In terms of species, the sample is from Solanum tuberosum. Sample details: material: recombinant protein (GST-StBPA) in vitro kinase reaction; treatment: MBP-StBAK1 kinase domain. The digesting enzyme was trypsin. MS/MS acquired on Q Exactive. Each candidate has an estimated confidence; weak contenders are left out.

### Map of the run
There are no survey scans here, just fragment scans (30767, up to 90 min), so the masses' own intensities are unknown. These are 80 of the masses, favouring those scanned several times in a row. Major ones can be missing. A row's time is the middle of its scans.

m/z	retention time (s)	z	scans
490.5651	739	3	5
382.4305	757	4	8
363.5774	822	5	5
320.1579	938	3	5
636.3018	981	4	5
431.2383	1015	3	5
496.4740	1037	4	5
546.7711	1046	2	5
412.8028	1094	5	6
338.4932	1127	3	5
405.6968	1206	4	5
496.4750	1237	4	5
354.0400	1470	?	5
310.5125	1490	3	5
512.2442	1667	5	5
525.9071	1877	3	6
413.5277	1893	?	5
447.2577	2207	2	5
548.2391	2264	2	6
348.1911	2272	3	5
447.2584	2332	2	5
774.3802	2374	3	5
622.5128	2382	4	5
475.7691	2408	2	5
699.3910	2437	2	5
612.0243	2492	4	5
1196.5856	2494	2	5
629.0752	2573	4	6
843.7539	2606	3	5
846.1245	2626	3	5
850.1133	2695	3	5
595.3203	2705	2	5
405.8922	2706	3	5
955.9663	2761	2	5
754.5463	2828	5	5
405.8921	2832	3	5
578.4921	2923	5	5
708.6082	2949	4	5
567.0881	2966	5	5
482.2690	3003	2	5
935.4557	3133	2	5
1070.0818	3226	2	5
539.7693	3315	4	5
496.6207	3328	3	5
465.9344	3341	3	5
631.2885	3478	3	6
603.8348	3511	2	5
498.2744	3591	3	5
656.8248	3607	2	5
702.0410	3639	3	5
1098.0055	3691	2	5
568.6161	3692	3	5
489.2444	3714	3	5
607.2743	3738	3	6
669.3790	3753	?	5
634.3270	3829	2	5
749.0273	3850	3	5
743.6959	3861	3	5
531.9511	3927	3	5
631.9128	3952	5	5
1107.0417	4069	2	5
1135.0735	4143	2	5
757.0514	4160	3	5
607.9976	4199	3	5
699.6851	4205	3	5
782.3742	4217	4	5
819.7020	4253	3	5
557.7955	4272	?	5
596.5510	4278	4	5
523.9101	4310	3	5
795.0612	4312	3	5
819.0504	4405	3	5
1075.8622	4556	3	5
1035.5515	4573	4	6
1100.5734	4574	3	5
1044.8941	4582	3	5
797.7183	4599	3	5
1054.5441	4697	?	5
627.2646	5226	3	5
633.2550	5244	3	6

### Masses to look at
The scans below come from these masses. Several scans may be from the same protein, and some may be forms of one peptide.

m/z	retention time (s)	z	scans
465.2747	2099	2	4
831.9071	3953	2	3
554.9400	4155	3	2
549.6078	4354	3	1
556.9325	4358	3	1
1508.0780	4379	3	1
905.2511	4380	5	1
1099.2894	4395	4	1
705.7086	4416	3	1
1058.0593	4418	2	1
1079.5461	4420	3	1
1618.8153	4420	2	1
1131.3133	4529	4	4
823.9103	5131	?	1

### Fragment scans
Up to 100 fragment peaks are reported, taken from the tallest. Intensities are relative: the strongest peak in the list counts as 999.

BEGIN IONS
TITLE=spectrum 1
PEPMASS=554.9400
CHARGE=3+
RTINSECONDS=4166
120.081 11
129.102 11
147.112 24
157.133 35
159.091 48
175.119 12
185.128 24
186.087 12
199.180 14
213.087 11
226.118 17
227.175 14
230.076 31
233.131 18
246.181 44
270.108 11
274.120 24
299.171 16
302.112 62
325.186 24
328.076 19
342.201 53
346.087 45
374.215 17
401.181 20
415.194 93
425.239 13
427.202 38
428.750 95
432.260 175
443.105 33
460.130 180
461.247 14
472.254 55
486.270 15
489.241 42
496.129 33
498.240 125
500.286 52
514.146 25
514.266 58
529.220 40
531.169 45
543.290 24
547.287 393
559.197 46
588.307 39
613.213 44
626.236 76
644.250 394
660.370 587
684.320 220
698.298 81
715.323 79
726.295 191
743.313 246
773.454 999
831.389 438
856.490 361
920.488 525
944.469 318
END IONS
Assignment: LANDDDVM[Oxidation]LLDWVK
ID confidence: 99%
Competing matches: -
From: non-specific serine/threonine protein kinase (SERK3A, A0A060IW76)
Fragment matches:
| m/z | ion |
|---|---|
| 129.102 | y1-H2O |
| 147.112 | y1 |
| 157.133 | a2 |
| 159.091 | immonium W |
| 185.128 | b2 |
| 186.087 | internal-AN |
| 199.180 | internal-LL-CO |
| 227.175 | internal-LL |
| 230.076 | internal-ND |
| 246.181 | y2 |
| 274.120 | internal-DW-CO |
| 299.171 | b3 |
| 302.112 | internal-DW |
| 342.201 | internal-LLD |
| 346.087 | internal-DDD |
| 401.181 | internal-DWV |
| 415.194 | internal-LDW |
| 432.260 | y3 |
| 460.130 | internal-NDDD |
| 514.266 | internal-LDWV |
| 529.220 | b5 |
| 547.287 | y4 |
| 626.236 | b6-H2O |
| 644.250 | b6 |
| 660.370 | y5 |
| 715.323 | a7 |
| 726.295 | b7-NH3 |
| 743.313 | b7 |
| 773.454 | y6 |
| 856.490 | y7-CH4SO |
| 920.488 | y7 |

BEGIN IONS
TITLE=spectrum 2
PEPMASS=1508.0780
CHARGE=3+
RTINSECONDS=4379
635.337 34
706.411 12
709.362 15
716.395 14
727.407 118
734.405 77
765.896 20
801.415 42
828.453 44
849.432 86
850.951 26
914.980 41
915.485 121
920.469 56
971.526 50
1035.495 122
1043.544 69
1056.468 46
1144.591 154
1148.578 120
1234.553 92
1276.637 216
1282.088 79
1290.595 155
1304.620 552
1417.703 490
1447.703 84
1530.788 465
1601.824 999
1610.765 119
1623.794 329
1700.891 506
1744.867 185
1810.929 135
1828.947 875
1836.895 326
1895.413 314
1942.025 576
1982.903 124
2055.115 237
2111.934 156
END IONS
Assignment: KYETLVDADLQGNYNEEEVEQLIQVALLC[Carbamidomethyl]TQSTPTERPK
ID confidence: 99%
Competing matches: -
From: non-specific serine/threonine protein kinase (SERK3A, A0A060IW76)
Fragment matches:
| m/z | ion |
|---|---|
| 635.337 | b5 |
| 706.411 | a6 |
| 709.362 | y12 2+ |
| 716.395 | b6-H2O |
| 727.407 | y6 |
| 734.405 | b6 |
| 765.896 | y13 2+ |
| 801.415 | y14 2+ |
| 828.453 | y7 |
| 849.432 | b7 |
| 850.951 | y15 2+ |
| 914.980 | y16 2+ |
| 915.485 | y8 |
| 920.469 | b8 |
| 971.526 | y17 2+ |
| 1035.495 | b9 |
| 1043.544 | y9 |
| 1056.468 | b18 2+ |
| 1144.591 | y10 |
| 1148.578 | b10 |
| 1234.553 | b21 2+ |
| 1276.637 | b11 |
| 1282.088 | b22-H2O 2+ |
| 1304.620 | y11 |
| 1417.703 | y12 |
| 1447.703 | b13 |
| 1530.788 | y13 |
| 1601.824 | y14 |
| 1610.765 | b14 |
| 1623.794 | y28 2+ |
| 1700.891 | y15 |
| 1810.929 | y16-H2O |
| 1828.947 | y16 |
| 1942.025 | y17 |
| 1982.903 | b17 |
| 2055.115 | y18 |
| 2111.934 | b18 |

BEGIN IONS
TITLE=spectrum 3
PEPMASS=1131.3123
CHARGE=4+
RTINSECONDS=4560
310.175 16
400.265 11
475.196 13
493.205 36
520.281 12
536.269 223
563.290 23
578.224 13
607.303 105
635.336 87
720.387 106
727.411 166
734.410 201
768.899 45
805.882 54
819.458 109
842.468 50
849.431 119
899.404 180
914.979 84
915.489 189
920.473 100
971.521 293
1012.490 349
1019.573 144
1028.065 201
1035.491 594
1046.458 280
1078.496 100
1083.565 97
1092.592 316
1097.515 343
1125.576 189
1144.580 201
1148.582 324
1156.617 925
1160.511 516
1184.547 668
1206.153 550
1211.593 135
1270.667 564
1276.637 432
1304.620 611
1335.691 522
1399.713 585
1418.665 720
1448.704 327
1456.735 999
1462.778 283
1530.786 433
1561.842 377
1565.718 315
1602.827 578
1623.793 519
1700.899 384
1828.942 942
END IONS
Same neutral mass as scan 2, at another charge, but 3 min later. Shared peaks include that scan's y10, y11, y13, y15, y16, y16 2+, y17 2+ and y28 2+.
Assignment: KYETLVDADLQGNYNEEEVEQLIQVALLC[Carbamidomethyl]TQSTPTERPK
ID confidence: 99%
Competing matches: -
From: non-specific serine/threonine protein kinase (SERK3A, A0A060IW76)
Fragment matches:
| m/z | ion |
|---|---|
| 400.265 | y3 |
| 635.336 | b5 |
| 727.411 | y6 |
| 734.410 | b6 |
| 805.882 | b14 2+ |
| 849.431 | b7 |
| 914.979 | y16 2+ |
| 915.489 | y8 |
| 920.473 | b8 |
| 971.521 | y17 2+ |
| 1028.065 | y18 2+ |
| 1035.491 | b9 |
| 1083.565 | y19-NH3 2+ |
| 1144.580 | y10 |
| 1148.582 | b10 |
| 1156.617 | y20 2+ |
| 1206.153 | y21 2+ |
| 1270.667 | y22 2+ |
| 1276.637 | b11 |
| 1304.620 | y11 |
| 1399.713 | y24 2+ |
| 1456.735 | y25 2+ |
| 1530.786 | y13 |
| 1623.793 | y28 2+ |
| 1700.899 | y15 |
| 1828.942 | y16 |

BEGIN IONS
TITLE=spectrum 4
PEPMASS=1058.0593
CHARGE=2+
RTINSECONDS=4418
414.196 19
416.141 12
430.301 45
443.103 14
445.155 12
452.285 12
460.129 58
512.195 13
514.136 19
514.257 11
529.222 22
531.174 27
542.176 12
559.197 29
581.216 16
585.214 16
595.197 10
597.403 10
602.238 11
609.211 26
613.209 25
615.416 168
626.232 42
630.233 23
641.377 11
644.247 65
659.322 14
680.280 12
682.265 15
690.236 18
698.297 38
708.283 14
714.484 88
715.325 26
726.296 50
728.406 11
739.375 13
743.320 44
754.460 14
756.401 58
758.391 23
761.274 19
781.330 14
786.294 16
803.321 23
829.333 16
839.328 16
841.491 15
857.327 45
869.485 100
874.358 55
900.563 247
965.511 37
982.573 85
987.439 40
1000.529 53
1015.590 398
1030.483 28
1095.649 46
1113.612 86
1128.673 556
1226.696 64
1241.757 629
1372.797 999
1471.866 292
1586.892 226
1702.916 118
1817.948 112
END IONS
Relative to scan 1, the neutral mass is about 452.31 Da heavier. Shared peaks include scan 1's b5, b6 and b7. Moved by the same mass: scan 1's y7 to 1372.797 (y11 here).
Assignment: LANDDDVMLLDWVK[Carbamidomethyl]GLLK
ID confidence: 70%
Competing matches: -
From: non-specific serine/threonine protein kinase (SERK3A, A0A060IW76), if the peptide is right
Fragment matches:
| m/z | ion |
|---|---|
| 414.196 | b4 |
| 416.141 | internal-ANDD |
| 430.301 | y4 |
| 445.155 | internal-DDDV |
| 460.129 | internal-NDDD |
| 512.195 | b5-NH3 |
| 529.222 | b5 |
| 615.416 | y5 |
| 644.247 | b6 |
| 714.484 | y6 |
| 715.325 | a7 |
| 726.296 | b7-NH3 |
| 743.320 | b7 |
| 857.327 | b8-NH3 |
| 874.358 | b8 |
| 900.563 | y7 |
| 987.439 | b9 |
| 1015.590 | y8 |
| 1128.673 | y9 |
| 1241.757 | y10 |
| 1372.797 | y11 |
| 1471.866 | y12 |
| 1586.892 | y13 |

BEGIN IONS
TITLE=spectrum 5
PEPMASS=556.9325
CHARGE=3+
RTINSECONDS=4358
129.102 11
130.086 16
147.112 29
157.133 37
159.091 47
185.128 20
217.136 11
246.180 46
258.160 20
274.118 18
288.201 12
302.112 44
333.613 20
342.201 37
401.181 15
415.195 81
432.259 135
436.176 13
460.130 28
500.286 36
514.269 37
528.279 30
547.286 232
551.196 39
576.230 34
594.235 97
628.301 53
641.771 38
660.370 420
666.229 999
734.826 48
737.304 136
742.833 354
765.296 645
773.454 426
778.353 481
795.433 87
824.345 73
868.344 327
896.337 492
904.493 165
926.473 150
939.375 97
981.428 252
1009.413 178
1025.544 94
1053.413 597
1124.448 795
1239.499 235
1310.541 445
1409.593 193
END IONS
Against scan 1, the neutral mass is about 5.98 Da heavier. The peaks in common include that scan's b2, y1, y2, y3, y4, y5 and y6.
Assignment: LANDDDVMLLDWVK and a sodium ion in place of a proton (+21.982 Da), position not fixed by the fragments
ID confidence: 90%
Competing matches: -
From: non-specific serine/threonine protein kinase (SERK3A, A0A060IW76)
Fragment matches:
| m/z | ion |
|---|---|
| 129.102 | y1-H2O |
| 130.086 | y1-NH3 |
| 147.112 | y1 |
| 157.133 | a2 |
| 159.091 | immonium W |
| 185.128 | b2 |
| 246.180 | y2 |
| 274.118 | internal-DW-CO |
| 302.112 | internal-DW |
| 342.201 | internal-LLD |
| 401.181 | internal-DWV |
| 415.195 | internal-LDW |
| 432.259 | y3 |
| 528.279 | internal-LLDW |
| 547.286 | y4 |
| 628.301 | y10 2+ |
| 660.370 | y5 |
| 666.229 | b6 |
| 737.304 | a7 |
| 742.833 | y12 2+ |
| 765.296 | b7 |
| 773.454 | y6 |
| 778.353 | y13 2+ |
| 868.344 | a8 |
| 896.337 | b8 |
| 904.493 | y7 |
| 981.428 | a9 |
| 1009.413 | b9 |

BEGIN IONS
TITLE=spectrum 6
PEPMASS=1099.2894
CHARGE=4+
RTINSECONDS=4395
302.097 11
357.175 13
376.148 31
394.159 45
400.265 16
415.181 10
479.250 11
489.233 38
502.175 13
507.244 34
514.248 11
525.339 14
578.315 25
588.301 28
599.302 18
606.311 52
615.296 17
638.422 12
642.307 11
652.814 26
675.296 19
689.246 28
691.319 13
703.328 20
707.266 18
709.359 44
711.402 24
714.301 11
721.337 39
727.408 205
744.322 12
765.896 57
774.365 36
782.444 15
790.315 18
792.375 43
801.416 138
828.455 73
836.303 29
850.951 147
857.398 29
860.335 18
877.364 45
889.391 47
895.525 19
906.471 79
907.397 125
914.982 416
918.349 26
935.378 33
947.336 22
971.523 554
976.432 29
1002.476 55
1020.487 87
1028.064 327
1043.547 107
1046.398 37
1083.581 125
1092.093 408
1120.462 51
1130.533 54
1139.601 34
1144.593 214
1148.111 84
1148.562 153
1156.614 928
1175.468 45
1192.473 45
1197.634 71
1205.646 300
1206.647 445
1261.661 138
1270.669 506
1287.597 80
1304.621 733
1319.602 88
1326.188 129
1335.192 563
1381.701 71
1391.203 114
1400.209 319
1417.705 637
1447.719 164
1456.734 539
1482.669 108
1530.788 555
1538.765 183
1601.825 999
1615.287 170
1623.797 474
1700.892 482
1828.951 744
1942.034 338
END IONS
Against scan 2, this peptide measures about 128.08 Da lighter. Recurring here: that scan's y14 2+, y15, y15 2+, y16, y16 2+, y17, y17 2+ and y28 2+. Moved by the same mass: scan 2's b5 to 507.244 (b4 here), b6 to 606.311 (b5 here), b7 to 721.337 (b6 here), b8 to 792.375 (b7 here), b9 to 907.397 (b8 here).
Assignment: YETLVDADLQGNYNEEEVEQLIQVALLC[Carbamidomethyl]TQSTPTERPK
ID confidence: 99%
Competing matches: -
From: non-specific serine/threonine protein kinase (SERK3A, A0A060IW76)
Fragment matches:
| m/z | ion |
|---|---|
| 302.097 | internal-DAD |
| 357.175 | internal-DLQ |
| 376.148 | b3-H2O |
| 394.159 | b3 |
| 400.265 | y3 |
| 415.181 | internal-DADL |
| 479.250 | a4 |
| 489.233 | b4-H2O |
| 502.175 | internal-NEEE |
| 507.244 | b4 |
| 578.315 | a5 |
| 588.301 | b5-H2O |
| 606.311 | b5 |
| 652.814 | y11 2+ |
| 703.328 | b6-H2O |
| 709.359 | y12 2+ |
| 721.337 | b6 |
| 727.408 | y6 |
| 765.896 | y13 2+ |
| 774.365 | b7-H2O |
| 792.375 | b7 |
| 801.416 | y14 2+ |
| 828.455 | y7 |
| 850.951 | y15 2+ |
| 889.391 | b8-H2O |
| 906.471 | y16-NH3 2+ |
| 907.397 | b8 |
| 914.982 | y16 2+ |
| 971.523 | y17 2+ |
| 1002.476 | b9-H2O |
| 1020.487 | b9 |
| 1028.064 | y18 2+ |
| 1043.547 | y9 |
| 1083.581 | y19-NH3 2+ |
| 1092.093 | y19 2+ |
| 1130.533 | b10-H2O |
| 1144.593 | y10 |
| 1156.614 | y20 2+ |
| 1197.634 | y21-NH3 2+ |
| 1261.661 | y22-H2O 2+ |
| 1270.669 | y22 2+ |
| 1287.597 | y11-NH3 |
| 1304.621 | y11 |
| 1319.602 | b12 |
| 1326.188 | y23-H2O 2+ |
| 1335.192 | y23 2+ |
| 1391.203 | y24-NH3 2+ |
| 1417.705 | y12 |
| 1447.719 | y25-H2O 2+ |
| 1456.734 | y25 2+ |
| 1482.669 | b13 |
| 1530.788 | y13 |
| 1601.825 | y14 |
| 1615.287 | y28-NH3 2+ |
| 1623.797 | y28 2+ |
| 1700.892 | y15 |
| 1828.951 | y16 |
| 1942.034 | y17 |

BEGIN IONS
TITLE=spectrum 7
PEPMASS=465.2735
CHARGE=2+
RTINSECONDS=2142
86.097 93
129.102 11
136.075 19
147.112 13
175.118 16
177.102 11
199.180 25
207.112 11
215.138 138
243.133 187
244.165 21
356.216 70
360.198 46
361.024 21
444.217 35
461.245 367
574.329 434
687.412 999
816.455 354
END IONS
Assignment: LELITGQR
ID confidence: 99%
Competing matches: -
From: non-specific serine/threonine protein kinase (SERK3A, A0A060IW76)
Fragment matches:
| m/z | ion |
|---|---|
| 86.097 | immonium L/I |
| 175.118 | y1 |
| 215.138 | a2 |
| 243.133 | b2 |
| 356.216 | b3 |
| 360.198 | y3 |
| 444.217 | y4-NH3 |
| 461.245 | y4 |
| 574.329 | y5 |
| 687.412 | y6 |
| 816.455 | y7 |

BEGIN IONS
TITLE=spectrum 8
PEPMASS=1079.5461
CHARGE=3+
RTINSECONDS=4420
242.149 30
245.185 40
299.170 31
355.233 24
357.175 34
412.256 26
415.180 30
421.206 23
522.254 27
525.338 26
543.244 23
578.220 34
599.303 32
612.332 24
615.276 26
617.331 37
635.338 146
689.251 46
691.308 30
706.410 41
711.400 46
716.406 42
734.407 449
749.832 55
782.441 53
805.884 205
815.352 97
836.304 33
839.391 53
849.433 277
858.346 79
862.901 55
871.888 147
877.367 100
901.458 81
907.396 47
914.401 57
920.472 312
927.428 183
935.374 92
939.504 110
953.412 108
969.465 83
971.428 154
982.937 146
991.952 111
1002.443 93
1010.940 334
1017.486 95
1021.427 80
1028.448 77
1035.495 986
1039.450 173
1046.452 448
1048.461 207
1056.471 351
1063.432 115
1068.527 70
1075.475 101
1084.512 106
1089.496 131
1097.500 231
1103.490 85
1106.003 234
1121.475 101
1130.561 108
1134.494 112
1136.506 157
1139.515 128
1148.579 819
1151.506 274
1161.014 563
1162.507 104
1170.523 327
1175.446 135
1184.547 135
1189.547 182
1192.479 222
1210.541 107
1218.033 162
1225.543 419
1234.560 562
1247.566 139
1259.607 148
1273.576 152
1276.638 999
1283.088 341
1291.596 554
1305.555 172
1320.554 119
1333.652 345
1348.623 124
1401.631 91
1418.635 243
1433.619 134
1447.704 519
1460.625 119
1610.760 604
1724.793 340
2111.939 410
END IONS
Against scan 2, the neutral mass is about 1285.60 Da lighter. The peaks in common include scan 2's b9, b10, b11, b13, b14, b18, b18 2+ and b21 2+. Moved by the same mass: scan 2's y13 to 245.185 (y2 here).
Assignment: KYETLVDADLQGNYNEEEVEQLIQVALL
ID confidence: 99%
Competing matches: -
From: non-specific serine/threonine protein kinase (SERK3A, A0A060IW76)
Fragment matches:
| m/z | ion |
|---|---|
| 242.149 | internal-LQ |
| 245.185 | y2 |
| 299.170 | internal-LQG |
| 355.233 | internal-QLI |
| 357.175 | internal-DLQ |
| 412.256 | internal-IQVA |
| 415.180 | internal-DADL |
| 421.206 | b3 |
| 522.254 | b4 |
| 617.331 | b5-H2O |
| 635.338 | b5 |
| 706.410 | a6 |
| 734.407 | b6 |
| 805.884 | b14 2+ |
| 849.433 | b7 |
| 862.901 | b15 2+ |
| 920.472 | b8 |
| 927.428 | b16 2+ |
| 982.937 | b17-H2O 2+ |
| 991.952 | b17 2+ |
| 1017.486 | b9-H2O |
| 1035.495 | b9 |
| 1056.471 | b18 2+ |
| 1097.500 | b19-NH3 2+ |
| 1106.003 | b19 2+ |
| 1130.561 | b10-H2O |
| 1148.579 | b10 |
| 1170.523 | b20 2+ |
| 1225.543 | b21-H2O 2+ |
| 1234.560 | b21 2+ |
| 1259.607 | b11-NH3 |
| 1276.638 | b11 |
| 1333.652 | b12 |
| 1447.704 | b13 |
| 1610.760 | b14 |
| 1724.793 | b15 |
| 2111.939 | b18 |

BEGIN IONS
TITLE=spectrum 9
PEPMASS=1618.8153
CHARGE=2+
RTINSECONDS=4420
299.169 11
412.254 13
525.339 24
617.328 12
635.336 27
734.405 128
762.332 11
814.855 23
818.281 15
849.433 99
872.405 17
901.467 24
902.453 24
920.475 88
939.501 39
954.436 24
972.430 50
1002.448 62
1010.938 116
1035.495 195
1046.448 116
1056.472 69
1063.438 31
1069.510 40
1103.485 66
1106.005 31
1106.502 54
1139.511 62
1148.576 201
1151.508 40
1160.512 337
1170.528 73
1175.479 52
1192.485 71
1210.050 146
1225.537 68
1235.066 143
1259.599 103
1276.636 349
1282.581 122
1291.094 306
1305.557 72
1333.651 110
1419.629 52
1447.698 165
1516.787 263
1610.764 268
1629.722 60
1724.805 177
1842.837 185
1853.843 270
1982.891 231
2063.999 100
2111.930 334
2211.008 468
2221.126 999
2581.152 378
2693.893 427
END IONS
Same neutral mass as scan 8, in a different charge state and at about the same time. Shared peaks include that scan's b12, b13, b14, b15, b18, b18 2+, b19 2+ and b20 2+.
Assignment: KYETLVDADLQGNYNEEEVEQLIQVALL
ID confidence: 99%
Competing matches: -
From: non-specific serine/threonine protein kinase (SERK3A, A0A060IW76)
Fragment matches:
| m/z | ion |
|---|---|
| 299.169 | internal-LQG |
| 412.254 | internal-IQVA |
| 617.328 | b5-H2O |
| 635.336 | b5 |
| 734.405 | b6 |
| 849.433 | b7 |
| 902.453 | b8-H2O |
| 920.475 | b8 |
| 1035.495 | b9 |
| 1056.472 | b18 2+ |
| 1106.005 | b19 2+ |
| 1106.502 | b19 2+ M+1 |
| 1148.576 | b10 |
| 1170.528 | b20 2+ |
| 1225.537 | b21-H2O 2+ |
| 1259.599 | b11-NH3 |
| 1276.636 | b11 |
| 1282.581 | b22-NH3 2+ |
| 1291.094 | b22 2+ |
| 1333.651 | b12 |
| 1447.698 | b13 |
| 1610.764 | b14 |
| 1724.805 | b15 |
| 1853.843 | b16 |
| 1982.891 | b17 |
| 2111.930 | b18 |
| 2211.008 | b19 |

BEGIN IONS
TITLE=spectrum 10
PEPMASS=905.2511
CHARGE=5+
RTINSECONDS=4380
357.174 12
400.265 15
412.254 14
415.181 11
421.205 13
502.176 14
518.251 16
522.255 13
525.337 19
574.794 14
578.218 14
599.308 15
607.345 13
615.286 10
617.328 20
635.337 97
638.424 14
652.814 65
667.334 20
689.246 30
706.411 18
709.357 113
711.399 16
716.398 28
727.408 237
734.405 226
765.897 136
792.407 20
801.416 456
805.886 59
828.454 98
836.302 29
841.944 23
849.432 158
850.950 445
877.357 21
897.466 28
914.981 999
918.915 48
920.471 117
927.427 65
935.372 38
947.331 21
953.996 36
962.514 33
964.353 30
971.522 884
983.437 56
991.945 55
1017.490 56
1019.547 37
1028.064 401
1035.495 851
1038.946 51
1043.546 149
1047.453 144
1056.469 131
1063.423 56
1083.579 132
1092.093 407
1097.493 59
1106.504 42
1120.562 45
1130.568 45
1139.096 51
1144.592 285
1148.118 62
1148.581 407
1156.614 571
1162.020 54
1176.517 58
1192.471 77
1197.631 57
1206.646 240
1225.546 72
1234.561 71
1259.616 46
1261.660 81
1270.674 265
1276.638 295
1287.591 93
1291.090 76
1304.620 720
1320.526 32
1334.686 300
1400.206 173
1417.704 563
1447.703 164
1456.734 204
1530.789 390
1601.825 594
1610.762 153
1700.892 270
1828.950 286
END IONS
Same neutral mass as scan 3, at another charge, but 3 min earlier. Shared peaks include scan 3's y15, y16, y16 2+, y17 2+, y18 2+, y20 2+, y22 2+ and y25 2+.
Assignment: KYETLVDADLQGNYNEEEVEQLIQVALLC[Carbamidomethyl]TQSTPTERPK
ID confidence: 99%
Competing matches: -
From: non-specific serine/threonine protein kinase (SERK3A, A0A060IW76)
Fragment matches:
| m/z | ion |
|---|---|
| 357.174 | internal-DLQ |
| 400.265 | y3 |
| 412.254 | internal-IQVA |
| 415.181 | internal-DADL |
| 421.205 | b3 |
| 502.176 | internal-NEEE |
| 518.251 | b9 2+ |
| 522.255 | b4 |
| 574.794 | b10 2+ |
| 607.345 | a5 |
| 617.328 | b5-H2O |
| 635.337 | b5 |
| 652.814 | y11 2+ |
| 667.334 | b12 2+ |
| 706.411 | a6 |
| 709.357 | y12 2+ |
| 716.398 | b6-H2O |
| 727.408 | y6 |
| 734.405 | b6 |
| 765.897 | y13 2+ |
| 792.407 | y14-H2O 2+ |
| 801.416 | y14 2+ |
| 805.886 | b14 2+ |
| 828.454 | y7 |
| 841.944 | y15-H2O 2+ |
| 849.432 | b7 |
| 850.950 | y15 2+ |
| 914.981 | y16 2+ |
| 918.915 | b16-NH3 2+ |
| 920.471 | b8 |
| 927.427 | b16 2+ |
| 962.514 | y17-H2O 2+ |
| 971.522 | y17 2+ |
| 983.437 | b17-NH3 2+ |
| 991.945 | b17 2+ |
| 1017.490 | b9-H2O |
| 1019.547 | y18-NH3 2+ |
| 1028.064 | y18 2+ |
| 1035.495 | b9 |
| 1043.546 | y9 |
| 1056.469 | b18 2+ |
| 1083.579 | y19-NH3 2+ |
| 1092.093 | y19 2+ |
| 1097.493 | b19-NH3 2+ |
| 1130.568 | b10-H2O |
| 1144.592 | y10 |
| 1148.581 | b10 |
| 1156.614 | y20 2+ |
| 1162.020 | b20-NH3 2+ |
| 1197.631 | y21-NH3 2+ |
| 1225.546 | b21-H2O 2+ |
| 1234.561 | b21 2+ |
| 1259.616 | b11-NH3 |
| 1261.660 | y22-H2O 2+ |
| 1270.674 | y22 2+ |
| 1276.638 | b11 |
| 1287.591 | y11-NH3 |
| 1291.090 | b22 2+ |
| 1304.620 | y11 |
| 1417.704 | y12 |
| 1447.703 | b13 |
| 1456.734 | y25 2+ |
| 1530.789 | y13 |
| 1601.825 | y14 |
| 1610.762 | b14 |
| 1700.892 | y15 |
| 1828.950 | y16 |

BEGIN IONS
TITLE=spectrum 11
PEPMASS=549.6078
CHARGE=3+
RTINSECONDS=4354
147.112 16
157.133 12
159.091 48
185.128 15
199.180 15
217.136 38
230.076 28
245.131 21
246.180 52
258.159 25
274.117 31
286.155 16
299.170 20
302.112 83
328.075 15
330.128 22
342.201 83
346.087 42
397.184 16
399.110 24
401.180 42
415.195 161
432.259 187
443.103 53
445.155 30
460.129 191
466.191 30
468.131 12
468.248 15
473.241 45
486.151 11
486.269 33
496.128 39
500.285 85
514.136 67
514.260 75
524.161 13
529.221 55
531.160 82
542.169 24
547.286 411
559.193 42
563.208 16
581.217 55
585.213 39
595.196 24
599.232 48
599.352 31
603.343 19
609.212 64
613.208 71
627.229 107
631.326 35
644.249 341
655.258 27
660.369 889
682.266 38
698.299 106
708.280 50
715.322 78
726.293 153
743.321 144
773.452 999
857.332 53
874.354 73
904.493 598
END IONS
Relative to scan 1, the neutral mass is about 16.00 Da lighter. Recurring here: scan 1's b6, b7, y1, y2, y3, y4, y5 and y6. Shifted by that mass: that scan's y7 to 904.493.
Assignment: LANDDDVMLLDWVK
ID confidence: 99%
Competing matches: -
From: non-specific serine/threonine protein kinase (SERK3A, A0A060IW76)
Fragment matches:
| m/z | ion |
|---|---|
| 147.112 | y1 |
| 157.133 | a2 |
| 159.091 | immonium W |
| 185.128 | b2 |
| 217.136 | internal-ML-CO |
| 230.076 | internal-ND |
| 245.131 | internal-ML |
| 246.180 | y2 |
| 258.159 | internal-WV-CO |
| 274.117 | internal-DW-CO |
| 286.155 | internal-WV |
| 299.170 | b3 |
| 302.112 | internal-DW |
| 330.128 | internal-DDV |
| 342.201 | internal-LLD |
| 346.087 | internal-DDD |
| 401.180 | internal-DWV |
| 415.195 | internal-LDW |
| 432.259 | y3 |
| 445.155 | internal-DDDV |
| 460.129 | internal-NDDD |
| 473.241 | internal-MLLD |
| 514.260 | internal-LDWV |
| 529.221 | b5 |
| 547.286 | y4 |
| 627.229 | b6-NH3 |
| 644.249 | b6 |
| 660.369 | y5 |
| 715.322 | a7 |
| 726.293 | b7-NH3 |
| 743.321 | b7 |
| 773.452 | y6 |
| 857.332 | b8-NH3 |
| 874.354 | b8 |
| 904.493 | y7 |

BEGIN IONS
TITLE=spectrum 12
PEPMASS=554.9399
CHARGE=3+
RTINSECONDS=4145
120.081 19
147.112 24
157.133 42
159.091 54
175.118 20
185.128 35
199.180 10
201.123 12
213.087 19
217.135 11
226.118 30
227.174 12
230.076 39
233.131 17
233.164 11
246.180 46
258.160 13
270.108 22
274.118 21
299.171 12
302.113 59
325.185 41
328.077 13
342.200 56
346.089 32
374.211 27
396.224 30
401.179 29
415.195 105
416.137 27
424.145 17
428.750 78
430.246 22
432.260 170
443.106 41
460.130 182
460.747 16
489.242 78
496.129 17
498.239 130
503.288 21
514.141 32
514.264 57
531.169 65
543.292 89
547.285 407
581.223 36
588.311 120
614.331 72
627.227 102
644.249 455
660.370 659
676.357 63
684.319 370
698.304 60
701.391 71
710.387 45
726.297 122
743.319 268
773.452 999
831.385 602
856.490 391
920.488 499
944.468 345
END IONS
Same precursor as scan 1 and at about the same time. Shared peaks include scan 1's b7, y1, y2, y3, y4, y5, y6 and y7.
Assignment: LANDDDVM[Oxidation]LLDWVK
ID confidence: 99%
Competing matches: -
From: non-specific serine/threonine protein kinase (SERK3A, A0A060IW76)
Fragment matches:
| m/z | ion |
|---|---|
| 147.112 | y1 |
| 157.133 | a2 |
| 159.091 | immonium W |
| 185.128 | b2 |
| 199.180 | internal-LL-CO |
| 227.174 | internal-LL |
| 230.076 | internal-ND |
| 246.180 | y2 |
| 274.118 | internal-DW-CO |
| 299.171 | b3 |
| 302.113 | internal-DW |
| 342.200 | internal-LLD |
| 346.089 | internal-DDD |
| 374.211 | internal-M[Oxidation]LL |
| 401.179 | internal-DWV |
| 415.195 | internal-LDW |
| 416.137 | internal-ANDD |
| 428.750 | y7-CH4SO 2+ |
| 432.260 | y3 |
| 460.130 | internal-NDDD |
| 460.747 | y7 2+ |
| 514.264 | internal-LDWV |
| 547.285 | y4 |
| 627.227 | b6-NH3 |
| 644.249 | b6 |
| 660.370 | y5 |
| 726.297 | b7-NH3 |
| 743.319 | b7 |
| 773.452 | y6 |
| 856.490 | y7-CH4SO |
| 920.488 | y7 |

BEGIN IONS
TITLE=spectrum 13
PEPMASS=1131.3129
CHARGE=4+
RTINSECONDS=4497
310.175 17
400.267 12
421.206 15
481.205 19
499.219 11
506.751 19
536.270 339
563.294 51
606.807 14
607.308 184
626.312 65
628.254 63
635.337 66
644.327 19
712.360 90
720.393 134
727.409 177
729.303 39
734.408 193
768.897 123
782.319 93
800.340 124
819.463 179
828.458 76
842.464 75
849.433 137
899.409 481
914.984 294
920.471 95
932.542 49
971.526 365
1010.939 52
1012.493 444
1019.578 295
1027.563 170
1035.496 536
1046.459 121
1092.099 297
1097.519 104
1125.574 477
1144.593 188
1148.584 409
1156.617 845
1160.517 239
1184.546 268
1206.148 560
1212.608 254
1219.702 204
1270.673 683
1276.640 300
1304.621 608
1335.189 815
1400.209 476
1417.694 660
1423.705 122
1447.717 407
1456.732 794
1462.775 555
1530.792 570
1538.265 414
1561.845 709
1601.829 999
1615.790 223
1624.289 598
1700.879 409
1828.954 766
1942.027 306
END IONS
The same precursor as scan 3. The peaks in common include that scan's y15, y16, y16 2+, y17 2+, y20 2+, y21 2+, y22 2+ and y25 2+.
Assignment: KYETLVDADLQGNYNEEEVEQLIQVALLC[Carbamidomethyl]TQSTPTERPK
ID confidence: 99%
Competing matches: -
From: non-specific serine/threonine protein kinase (SERK3A, A0A060IW76)
Fragment matches:
| m/z | ion |
|---|---|
| 400.267 | y3 |
| 421.206 | b3 |
| 635.337 | b5 |
| 727.409 | y6 |
| 734.408 | b6 |
| 828.458 | y7 |
| 849.433 | b7 |
| 914.984 | y16 2+ |
| 920.471 | b8 |
| 971.526 | y17 2+ |
| 1035.496 | b9 |
| 1092.099 | y19 2+ |
| 1144.593 | y10 |
| 1148.584 | b10 |
| 1156.617 | y20 2+ |
| 1206.148 | y21 2+ |
| 1270.673 | y22 2+ |
| 1276.640 | b11 |
| 1304.621 | y11 |
| 1335.189 | y23 2+ |
| 1417.694 | y12 |
| 1447.717 | b13 |
| 1456.732 | y25 2+ |
| 1530.792 | y13 |
| 1538.265 | y26 2+ |
| 1601.829 | y14 |
| 1700.879 | y15 |
| 1828.954 | y16 |
| 1942.027 | y17 |

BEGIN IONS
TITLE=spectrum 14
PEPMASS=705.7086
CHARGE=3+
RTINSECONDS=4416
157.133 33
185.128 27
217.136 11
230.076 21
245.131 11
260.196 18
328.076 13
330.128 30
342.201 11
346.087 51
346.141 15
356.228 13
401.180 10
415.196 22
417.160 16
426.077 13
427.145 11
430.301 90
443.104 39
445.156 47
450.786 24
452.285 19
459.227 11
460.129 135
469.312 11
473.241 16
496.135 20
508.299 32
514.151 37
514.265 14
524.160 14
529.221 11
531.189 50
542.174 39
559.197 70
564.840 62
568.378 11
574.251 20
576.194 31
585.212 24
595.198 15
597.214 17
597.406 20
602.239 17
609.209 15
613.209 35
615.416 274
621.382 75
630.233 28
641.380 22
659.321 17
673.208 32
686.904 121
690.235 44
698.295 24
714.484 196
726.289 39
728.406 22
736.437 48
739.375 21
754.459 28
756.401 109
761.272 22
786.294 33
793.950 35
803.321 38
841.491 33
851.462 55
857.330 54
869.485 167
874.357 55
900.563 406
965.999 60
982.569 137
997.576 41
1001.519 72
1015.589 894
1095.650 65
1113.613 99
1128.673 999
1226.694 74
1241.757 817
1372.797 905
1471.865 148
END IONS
Relative to scan 11, the neutral mass is about 468.30 Da heavier. The peaks in common include scan 11's b2, b5 and b8. Moved by the same mass: that scan's y1 to 615.416 (y5 here), y2 to 714.484 (y6 here), y3 to 900.563 (y7 here), y4 to 1015.589 (y8 here), y5 to 1128.673 (y9 here).
Assignment: LANDDDVMLLDWVK[Carbamidomethyl]GLLK
ID confidence: 70%
Competing matches: -
From: non-specific serine/threonine protein kinase (SERK3A, A0A060IW76), if the peptide is right
Fragment matches:
| m/z | ion |
|---|---|
| 157.133 | a2 |
| 185.128 | b2 |
| 217.136 | internal-ML-CO |
| 230.076 | internal-ND |
| 245.131 | internal-ML |
| 260.196 | y2 |
| 330.128 | internal-DDV |
| 342.201 | internal-LLD |
| 346.087 | internal-DDD |
| 346.141 | internal-DVM |
| 356.228 | internal-K[Carbamidomethyl]GL |
| 401.180 | internal-DWV |
| 415.196 | internal-LDW |
| 430.301 | y4 |
| 445.156 | internal-DDDV |
| 450.786 | y7 2+ |
| 459.227 | internal-DVML |
| 460.129 | internal-NDDD |
| 469.312 | internal-K[Carbamidomethyl]GLL |
| 473.241 | internal-MLLD |
| 508.299 | y8 2+ |
| 514.265 | internal-LDWV |
| 529.221 | b5 |
| 564.840 | y9 2+ |
| 615.416 | y5 |
| 621.382 | y10 2+ |
| 686.904 | y11 2+ |
| 714.484 | y6 |
| 726.289 | b7-NH3 |
| 736.437 | y12 2+ |
| 793.950 | y13 2+ |
| 851.462 | y14 2+ |
| 857.330 | b8-NH3 |
| 874.357 | b8 |
| 900.563 | y7 |
| 965.999 | y16 2+ |
| 997.576 | y8-H2O |
| 1001.519 | y17 2+ |
| 1015.589 | y8 |
| 1128.673 | y9 |
| 1241.757 | y10 |
| 1372.797 | y11 |
| 1471.865 | y12 |

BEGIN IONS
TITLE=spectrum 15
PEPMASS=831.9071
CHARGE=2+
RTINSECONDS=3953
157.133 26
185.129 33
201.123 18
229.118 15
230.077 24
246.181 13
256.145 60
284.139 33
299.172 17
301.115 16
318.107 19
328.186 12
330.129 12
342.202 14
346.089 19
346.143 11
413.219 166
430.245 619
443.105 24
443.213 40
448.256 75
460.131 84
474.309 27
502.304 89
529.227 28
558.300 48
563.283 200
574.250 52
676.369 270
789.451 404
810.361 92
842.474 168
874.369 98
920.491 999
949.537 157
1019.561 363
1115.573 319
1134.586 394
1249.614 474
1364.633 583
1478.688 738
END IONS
The same neutral mass as scan 1, in a different charge state, but 4 min earlier. A modification may sit on another residue here, which would move the fragments between the two sites. The peaks in common include scan 1's b2, b3, b5, y2 and y7.
Assignment: LANDDDVMLLDW[Oxidation]VK
ID confidence: 99%
Competing matches: -
From: non-specific serine/threonine protein kinase (SERK3A, A0A060IW76)
Fragment matches:
| m/z | ion |
|---|---|
| 157.133 | a2 |
| 185.129 | b2 |
| 201.123 | internal-LD-CO |
| 229.118 | internal-LD |
| 230.077 | internal-ND |
| 246.181 | y2 |
| 299.172 | b3 |
| 301.115 | internal-AND |
| 318.107 | internal-DW[Oxidation] |
| 330.129 | internal-DDV |
| 342.202 | internal-LLD |
| 346.089 | internal-DDD |
| 346.143 | internal-DVM |
| 430.245 | y3-H2O |
| 448.256 | y3 |
| 460.131 | internal-NDDD |
| 529.227 | b5 |
| 563.283 | y4 |
| 676.369 | y5 |
| 789.451 | y6 |
| 874.369 | b8 |
| 920.491 | y7 |
| 1019.561 | y8 |
| 1134.586 | y9 |
| 1249.614 | y10 |
| 1364.633 | y11 |
| 1478.688 | y12 |

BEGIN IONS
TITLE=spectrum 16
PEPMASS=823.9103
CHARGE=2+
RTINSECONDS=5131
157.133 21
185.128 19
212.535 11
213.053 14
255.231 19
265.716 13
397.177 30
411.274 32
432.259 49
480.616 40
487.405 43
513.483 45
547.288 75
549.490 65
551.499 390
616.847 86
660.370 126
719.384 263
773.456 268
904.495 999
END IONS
Same neutral mass as scan 11, at another charge, but 13 min later. Recurring here: scan 11's b2, y3, y4, y5, y6 and y7.
Assignment: LANDDDVMLLDWVK
ID confidence: 90%
Competing matches: -
From: non-specific serine/threonine protein kinase (SERK3A, A0A060IW76)
Fragment matches:
| m/z | ion |
|---|---|
| 157.133 | a2 |
| 185.128 | b2 |
| 432.259 | y3 |
| 547.288 | y4 |
| 660.370 | y5 |
| 773.456 | y6 |
| 904.495 | y7 |

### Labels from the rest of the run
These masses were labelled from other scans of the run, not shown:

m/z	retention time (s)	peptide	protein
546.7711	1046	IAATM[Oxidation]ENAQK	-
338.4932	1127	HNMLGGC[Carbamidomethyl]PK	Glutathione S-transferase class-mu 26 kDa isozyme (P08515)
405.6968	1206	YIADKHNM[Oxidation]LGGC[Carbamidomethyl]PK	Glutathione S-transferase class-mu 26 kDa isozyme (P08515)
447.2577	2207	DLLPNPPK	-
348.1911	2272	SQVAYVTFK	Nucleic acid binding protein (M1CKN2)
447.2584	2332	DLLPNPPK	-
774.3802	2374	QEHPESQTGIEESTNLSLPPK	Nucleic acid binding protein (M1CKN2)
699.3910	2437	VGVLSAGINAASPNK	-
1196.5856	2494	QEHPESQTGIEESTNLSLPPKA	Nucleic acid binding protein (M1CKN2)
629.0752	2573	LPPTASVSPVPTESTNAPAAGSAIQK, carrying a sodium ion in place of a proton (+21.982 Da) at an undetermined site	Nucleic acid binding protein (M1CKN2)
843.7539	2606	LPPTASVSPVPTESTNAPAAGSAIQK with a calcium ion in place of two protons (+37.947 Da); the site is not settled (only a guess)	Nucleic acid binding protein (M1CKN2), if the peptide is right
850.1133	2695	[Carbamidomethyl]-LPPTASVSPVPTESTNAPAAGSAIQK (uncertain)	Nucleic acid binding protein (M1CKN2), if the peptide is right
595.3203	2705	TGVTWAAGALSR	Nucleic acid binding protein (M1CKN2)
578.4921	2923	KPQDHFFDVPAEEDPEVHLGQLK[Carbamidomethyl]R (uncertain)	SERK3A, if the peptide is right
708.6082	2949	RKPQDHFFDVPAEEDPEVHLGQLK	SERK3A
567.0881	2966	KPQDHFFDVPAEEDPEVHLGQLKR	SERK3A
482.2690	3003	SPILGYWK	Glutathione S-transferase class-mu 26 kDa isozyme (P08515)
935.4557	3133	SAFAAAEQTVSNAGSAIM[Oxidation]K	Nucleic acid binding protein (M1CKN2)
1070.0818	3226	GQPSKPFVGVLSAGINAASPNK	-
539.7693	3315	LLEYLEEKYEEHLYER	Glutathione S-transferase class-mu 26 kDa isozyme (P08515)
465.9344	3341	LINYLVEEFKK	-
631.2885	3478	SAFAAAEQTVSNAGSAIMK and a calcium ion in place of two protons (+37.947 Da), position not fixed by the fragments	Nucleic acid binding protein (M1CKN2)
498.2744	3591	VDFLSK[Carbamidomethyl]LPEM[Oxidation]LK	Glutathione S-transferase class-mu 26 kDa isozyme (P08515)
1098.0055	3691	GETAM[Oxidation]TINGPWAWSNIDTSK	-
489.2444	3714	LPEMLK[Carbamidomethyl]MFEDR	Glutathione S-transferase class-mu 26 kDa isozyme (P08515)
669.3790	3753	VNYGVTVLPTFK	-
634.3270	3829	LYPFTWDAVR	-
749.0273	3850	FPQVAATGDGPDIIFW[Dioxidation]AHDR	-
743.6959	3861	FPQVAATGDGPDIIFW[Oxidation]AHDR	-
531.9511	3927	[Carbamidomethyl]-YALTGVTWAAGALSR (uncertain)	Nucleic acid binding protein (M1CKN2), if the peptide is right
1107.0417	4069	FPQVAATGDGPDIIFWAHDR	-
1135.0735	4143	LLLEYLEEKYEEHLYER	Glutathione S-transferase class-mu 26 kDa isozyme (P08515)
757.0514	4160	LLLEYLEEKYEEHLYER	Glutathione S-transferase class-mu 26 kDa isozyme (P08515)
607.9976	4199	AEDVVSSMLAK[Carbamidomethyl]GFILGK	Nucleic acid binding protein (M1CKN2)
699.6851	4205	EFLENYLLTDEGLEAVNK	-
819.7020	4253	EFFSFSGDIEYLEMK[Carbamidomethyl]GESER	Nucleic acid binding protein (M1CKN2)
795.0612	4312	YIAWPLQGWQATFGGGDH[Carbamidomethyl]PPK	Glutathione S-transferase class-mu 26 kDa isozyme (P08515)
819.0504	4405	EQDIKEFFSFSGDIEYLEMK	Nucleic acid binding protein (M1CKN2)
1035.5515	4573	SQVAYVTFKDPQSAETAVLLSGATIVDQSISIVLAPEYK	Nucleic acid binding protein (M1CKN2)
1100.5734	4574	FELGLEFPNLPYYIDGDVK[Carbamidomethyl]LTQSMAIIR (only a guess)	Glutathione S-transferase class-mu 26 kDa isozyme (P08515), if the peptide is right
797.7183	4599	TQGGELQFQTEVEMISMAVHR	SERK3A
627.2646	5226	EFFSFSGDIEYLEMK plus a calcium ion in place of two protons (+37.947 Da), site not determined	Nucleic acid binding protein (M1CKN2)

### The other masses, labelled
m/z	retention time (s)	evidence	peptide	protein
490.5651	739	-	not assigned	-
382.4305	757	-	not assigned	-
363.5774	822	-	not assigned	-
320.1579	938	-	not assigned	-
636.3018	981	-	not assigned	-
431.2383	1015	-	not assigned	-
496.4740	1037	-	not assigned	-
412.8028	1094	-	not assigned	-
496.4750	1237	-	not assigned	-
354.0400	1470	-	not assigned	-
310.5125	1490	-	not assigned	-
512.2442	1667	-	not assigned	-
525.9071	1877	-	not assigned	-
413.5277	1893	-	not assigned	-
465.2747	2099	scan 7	LELITGQR	SERK3A
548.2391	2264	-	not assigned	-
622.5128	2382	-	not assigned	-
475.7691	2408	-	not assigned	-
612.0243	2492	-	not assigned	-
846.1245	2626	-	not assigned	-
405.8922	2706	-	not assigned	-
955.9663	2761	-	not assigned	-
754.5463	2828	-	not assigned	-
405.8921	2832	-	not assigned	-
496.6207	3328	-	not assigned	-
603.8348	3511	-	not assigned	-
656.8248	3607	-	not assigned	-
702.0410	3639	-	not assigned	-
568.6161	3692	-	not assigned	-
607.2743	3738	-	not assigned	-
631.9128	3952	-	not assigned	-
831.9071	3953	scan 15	LANDDDVMLLDW[Oxidation]VK	SERK3A
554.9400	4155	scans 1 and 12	LANDDDVM[Oxidation]LLDWVK	SERK3A
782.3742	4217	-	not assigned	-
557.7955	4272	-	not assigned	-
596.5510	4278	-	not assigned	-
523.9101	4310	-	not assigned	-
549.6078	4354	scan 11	LANDDDVMLLDWVK	SERK3A
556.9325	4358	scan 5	LANDDDVMLLDWVK, carrying a sodium ion in place of a proton (+21.982 Da) at an undetermined site	SERK3A
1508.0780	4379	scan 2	KYETLVDADLQGNYNEEEVEQLIQVALLC[Carbamidomethyl]TQSTPTERPK	SERK3A
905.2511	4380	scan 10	KYETLVDADLQGNYNEEEVEQLIQVALLC[Carbamidomethyl]TQSTPTERPK	SERK3A
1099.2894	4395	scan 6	YETLVDADLQGNYNEEEVEQLIQVALLC[Carbamidomethyl]TQSTPTERPK	SERK3A
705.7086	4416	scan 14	LANDDDVMLLDWVK[Carbamidomethyl]GLLK (uncertain)	SERK3A, if the peptide is right
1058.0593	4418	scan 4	LANDDDVMLLDWVK[Carbamidomethyl]GLLK (uncertain)	SERK3A, if the peptide is right
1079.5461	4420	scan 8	KYETLVDADLQGNYNEEEVEQLIQVALL	SERK3A
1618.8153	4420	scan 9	KYETLVDADLQGNYNEEEVEQLIQVALL	SERK3A
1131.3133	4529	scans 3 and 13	KYETLVDADLQGNYNEEEVEQLIQVALLC[Carbamidomethyl]TQSTPTERPK	SERK3A
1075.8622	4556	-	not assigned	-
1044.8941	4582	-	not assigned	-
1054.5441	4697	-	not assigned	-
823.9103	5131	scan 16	LANDDDVMLLDWVK	SERK3A
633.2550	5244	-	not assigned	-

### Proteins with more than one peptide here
- Scans 1, 2, 3, 5, 6, 7, 8, 9, 10, 11, 12, 13, 15 and 16: 5 peptides of non-specific serine/threonine protein kinase (SERK3A, A0A060IW76). These scans cover residues 485-492, 499-512 and 519-557 of its 615 residues. Scans 4 and 14 may belong here too.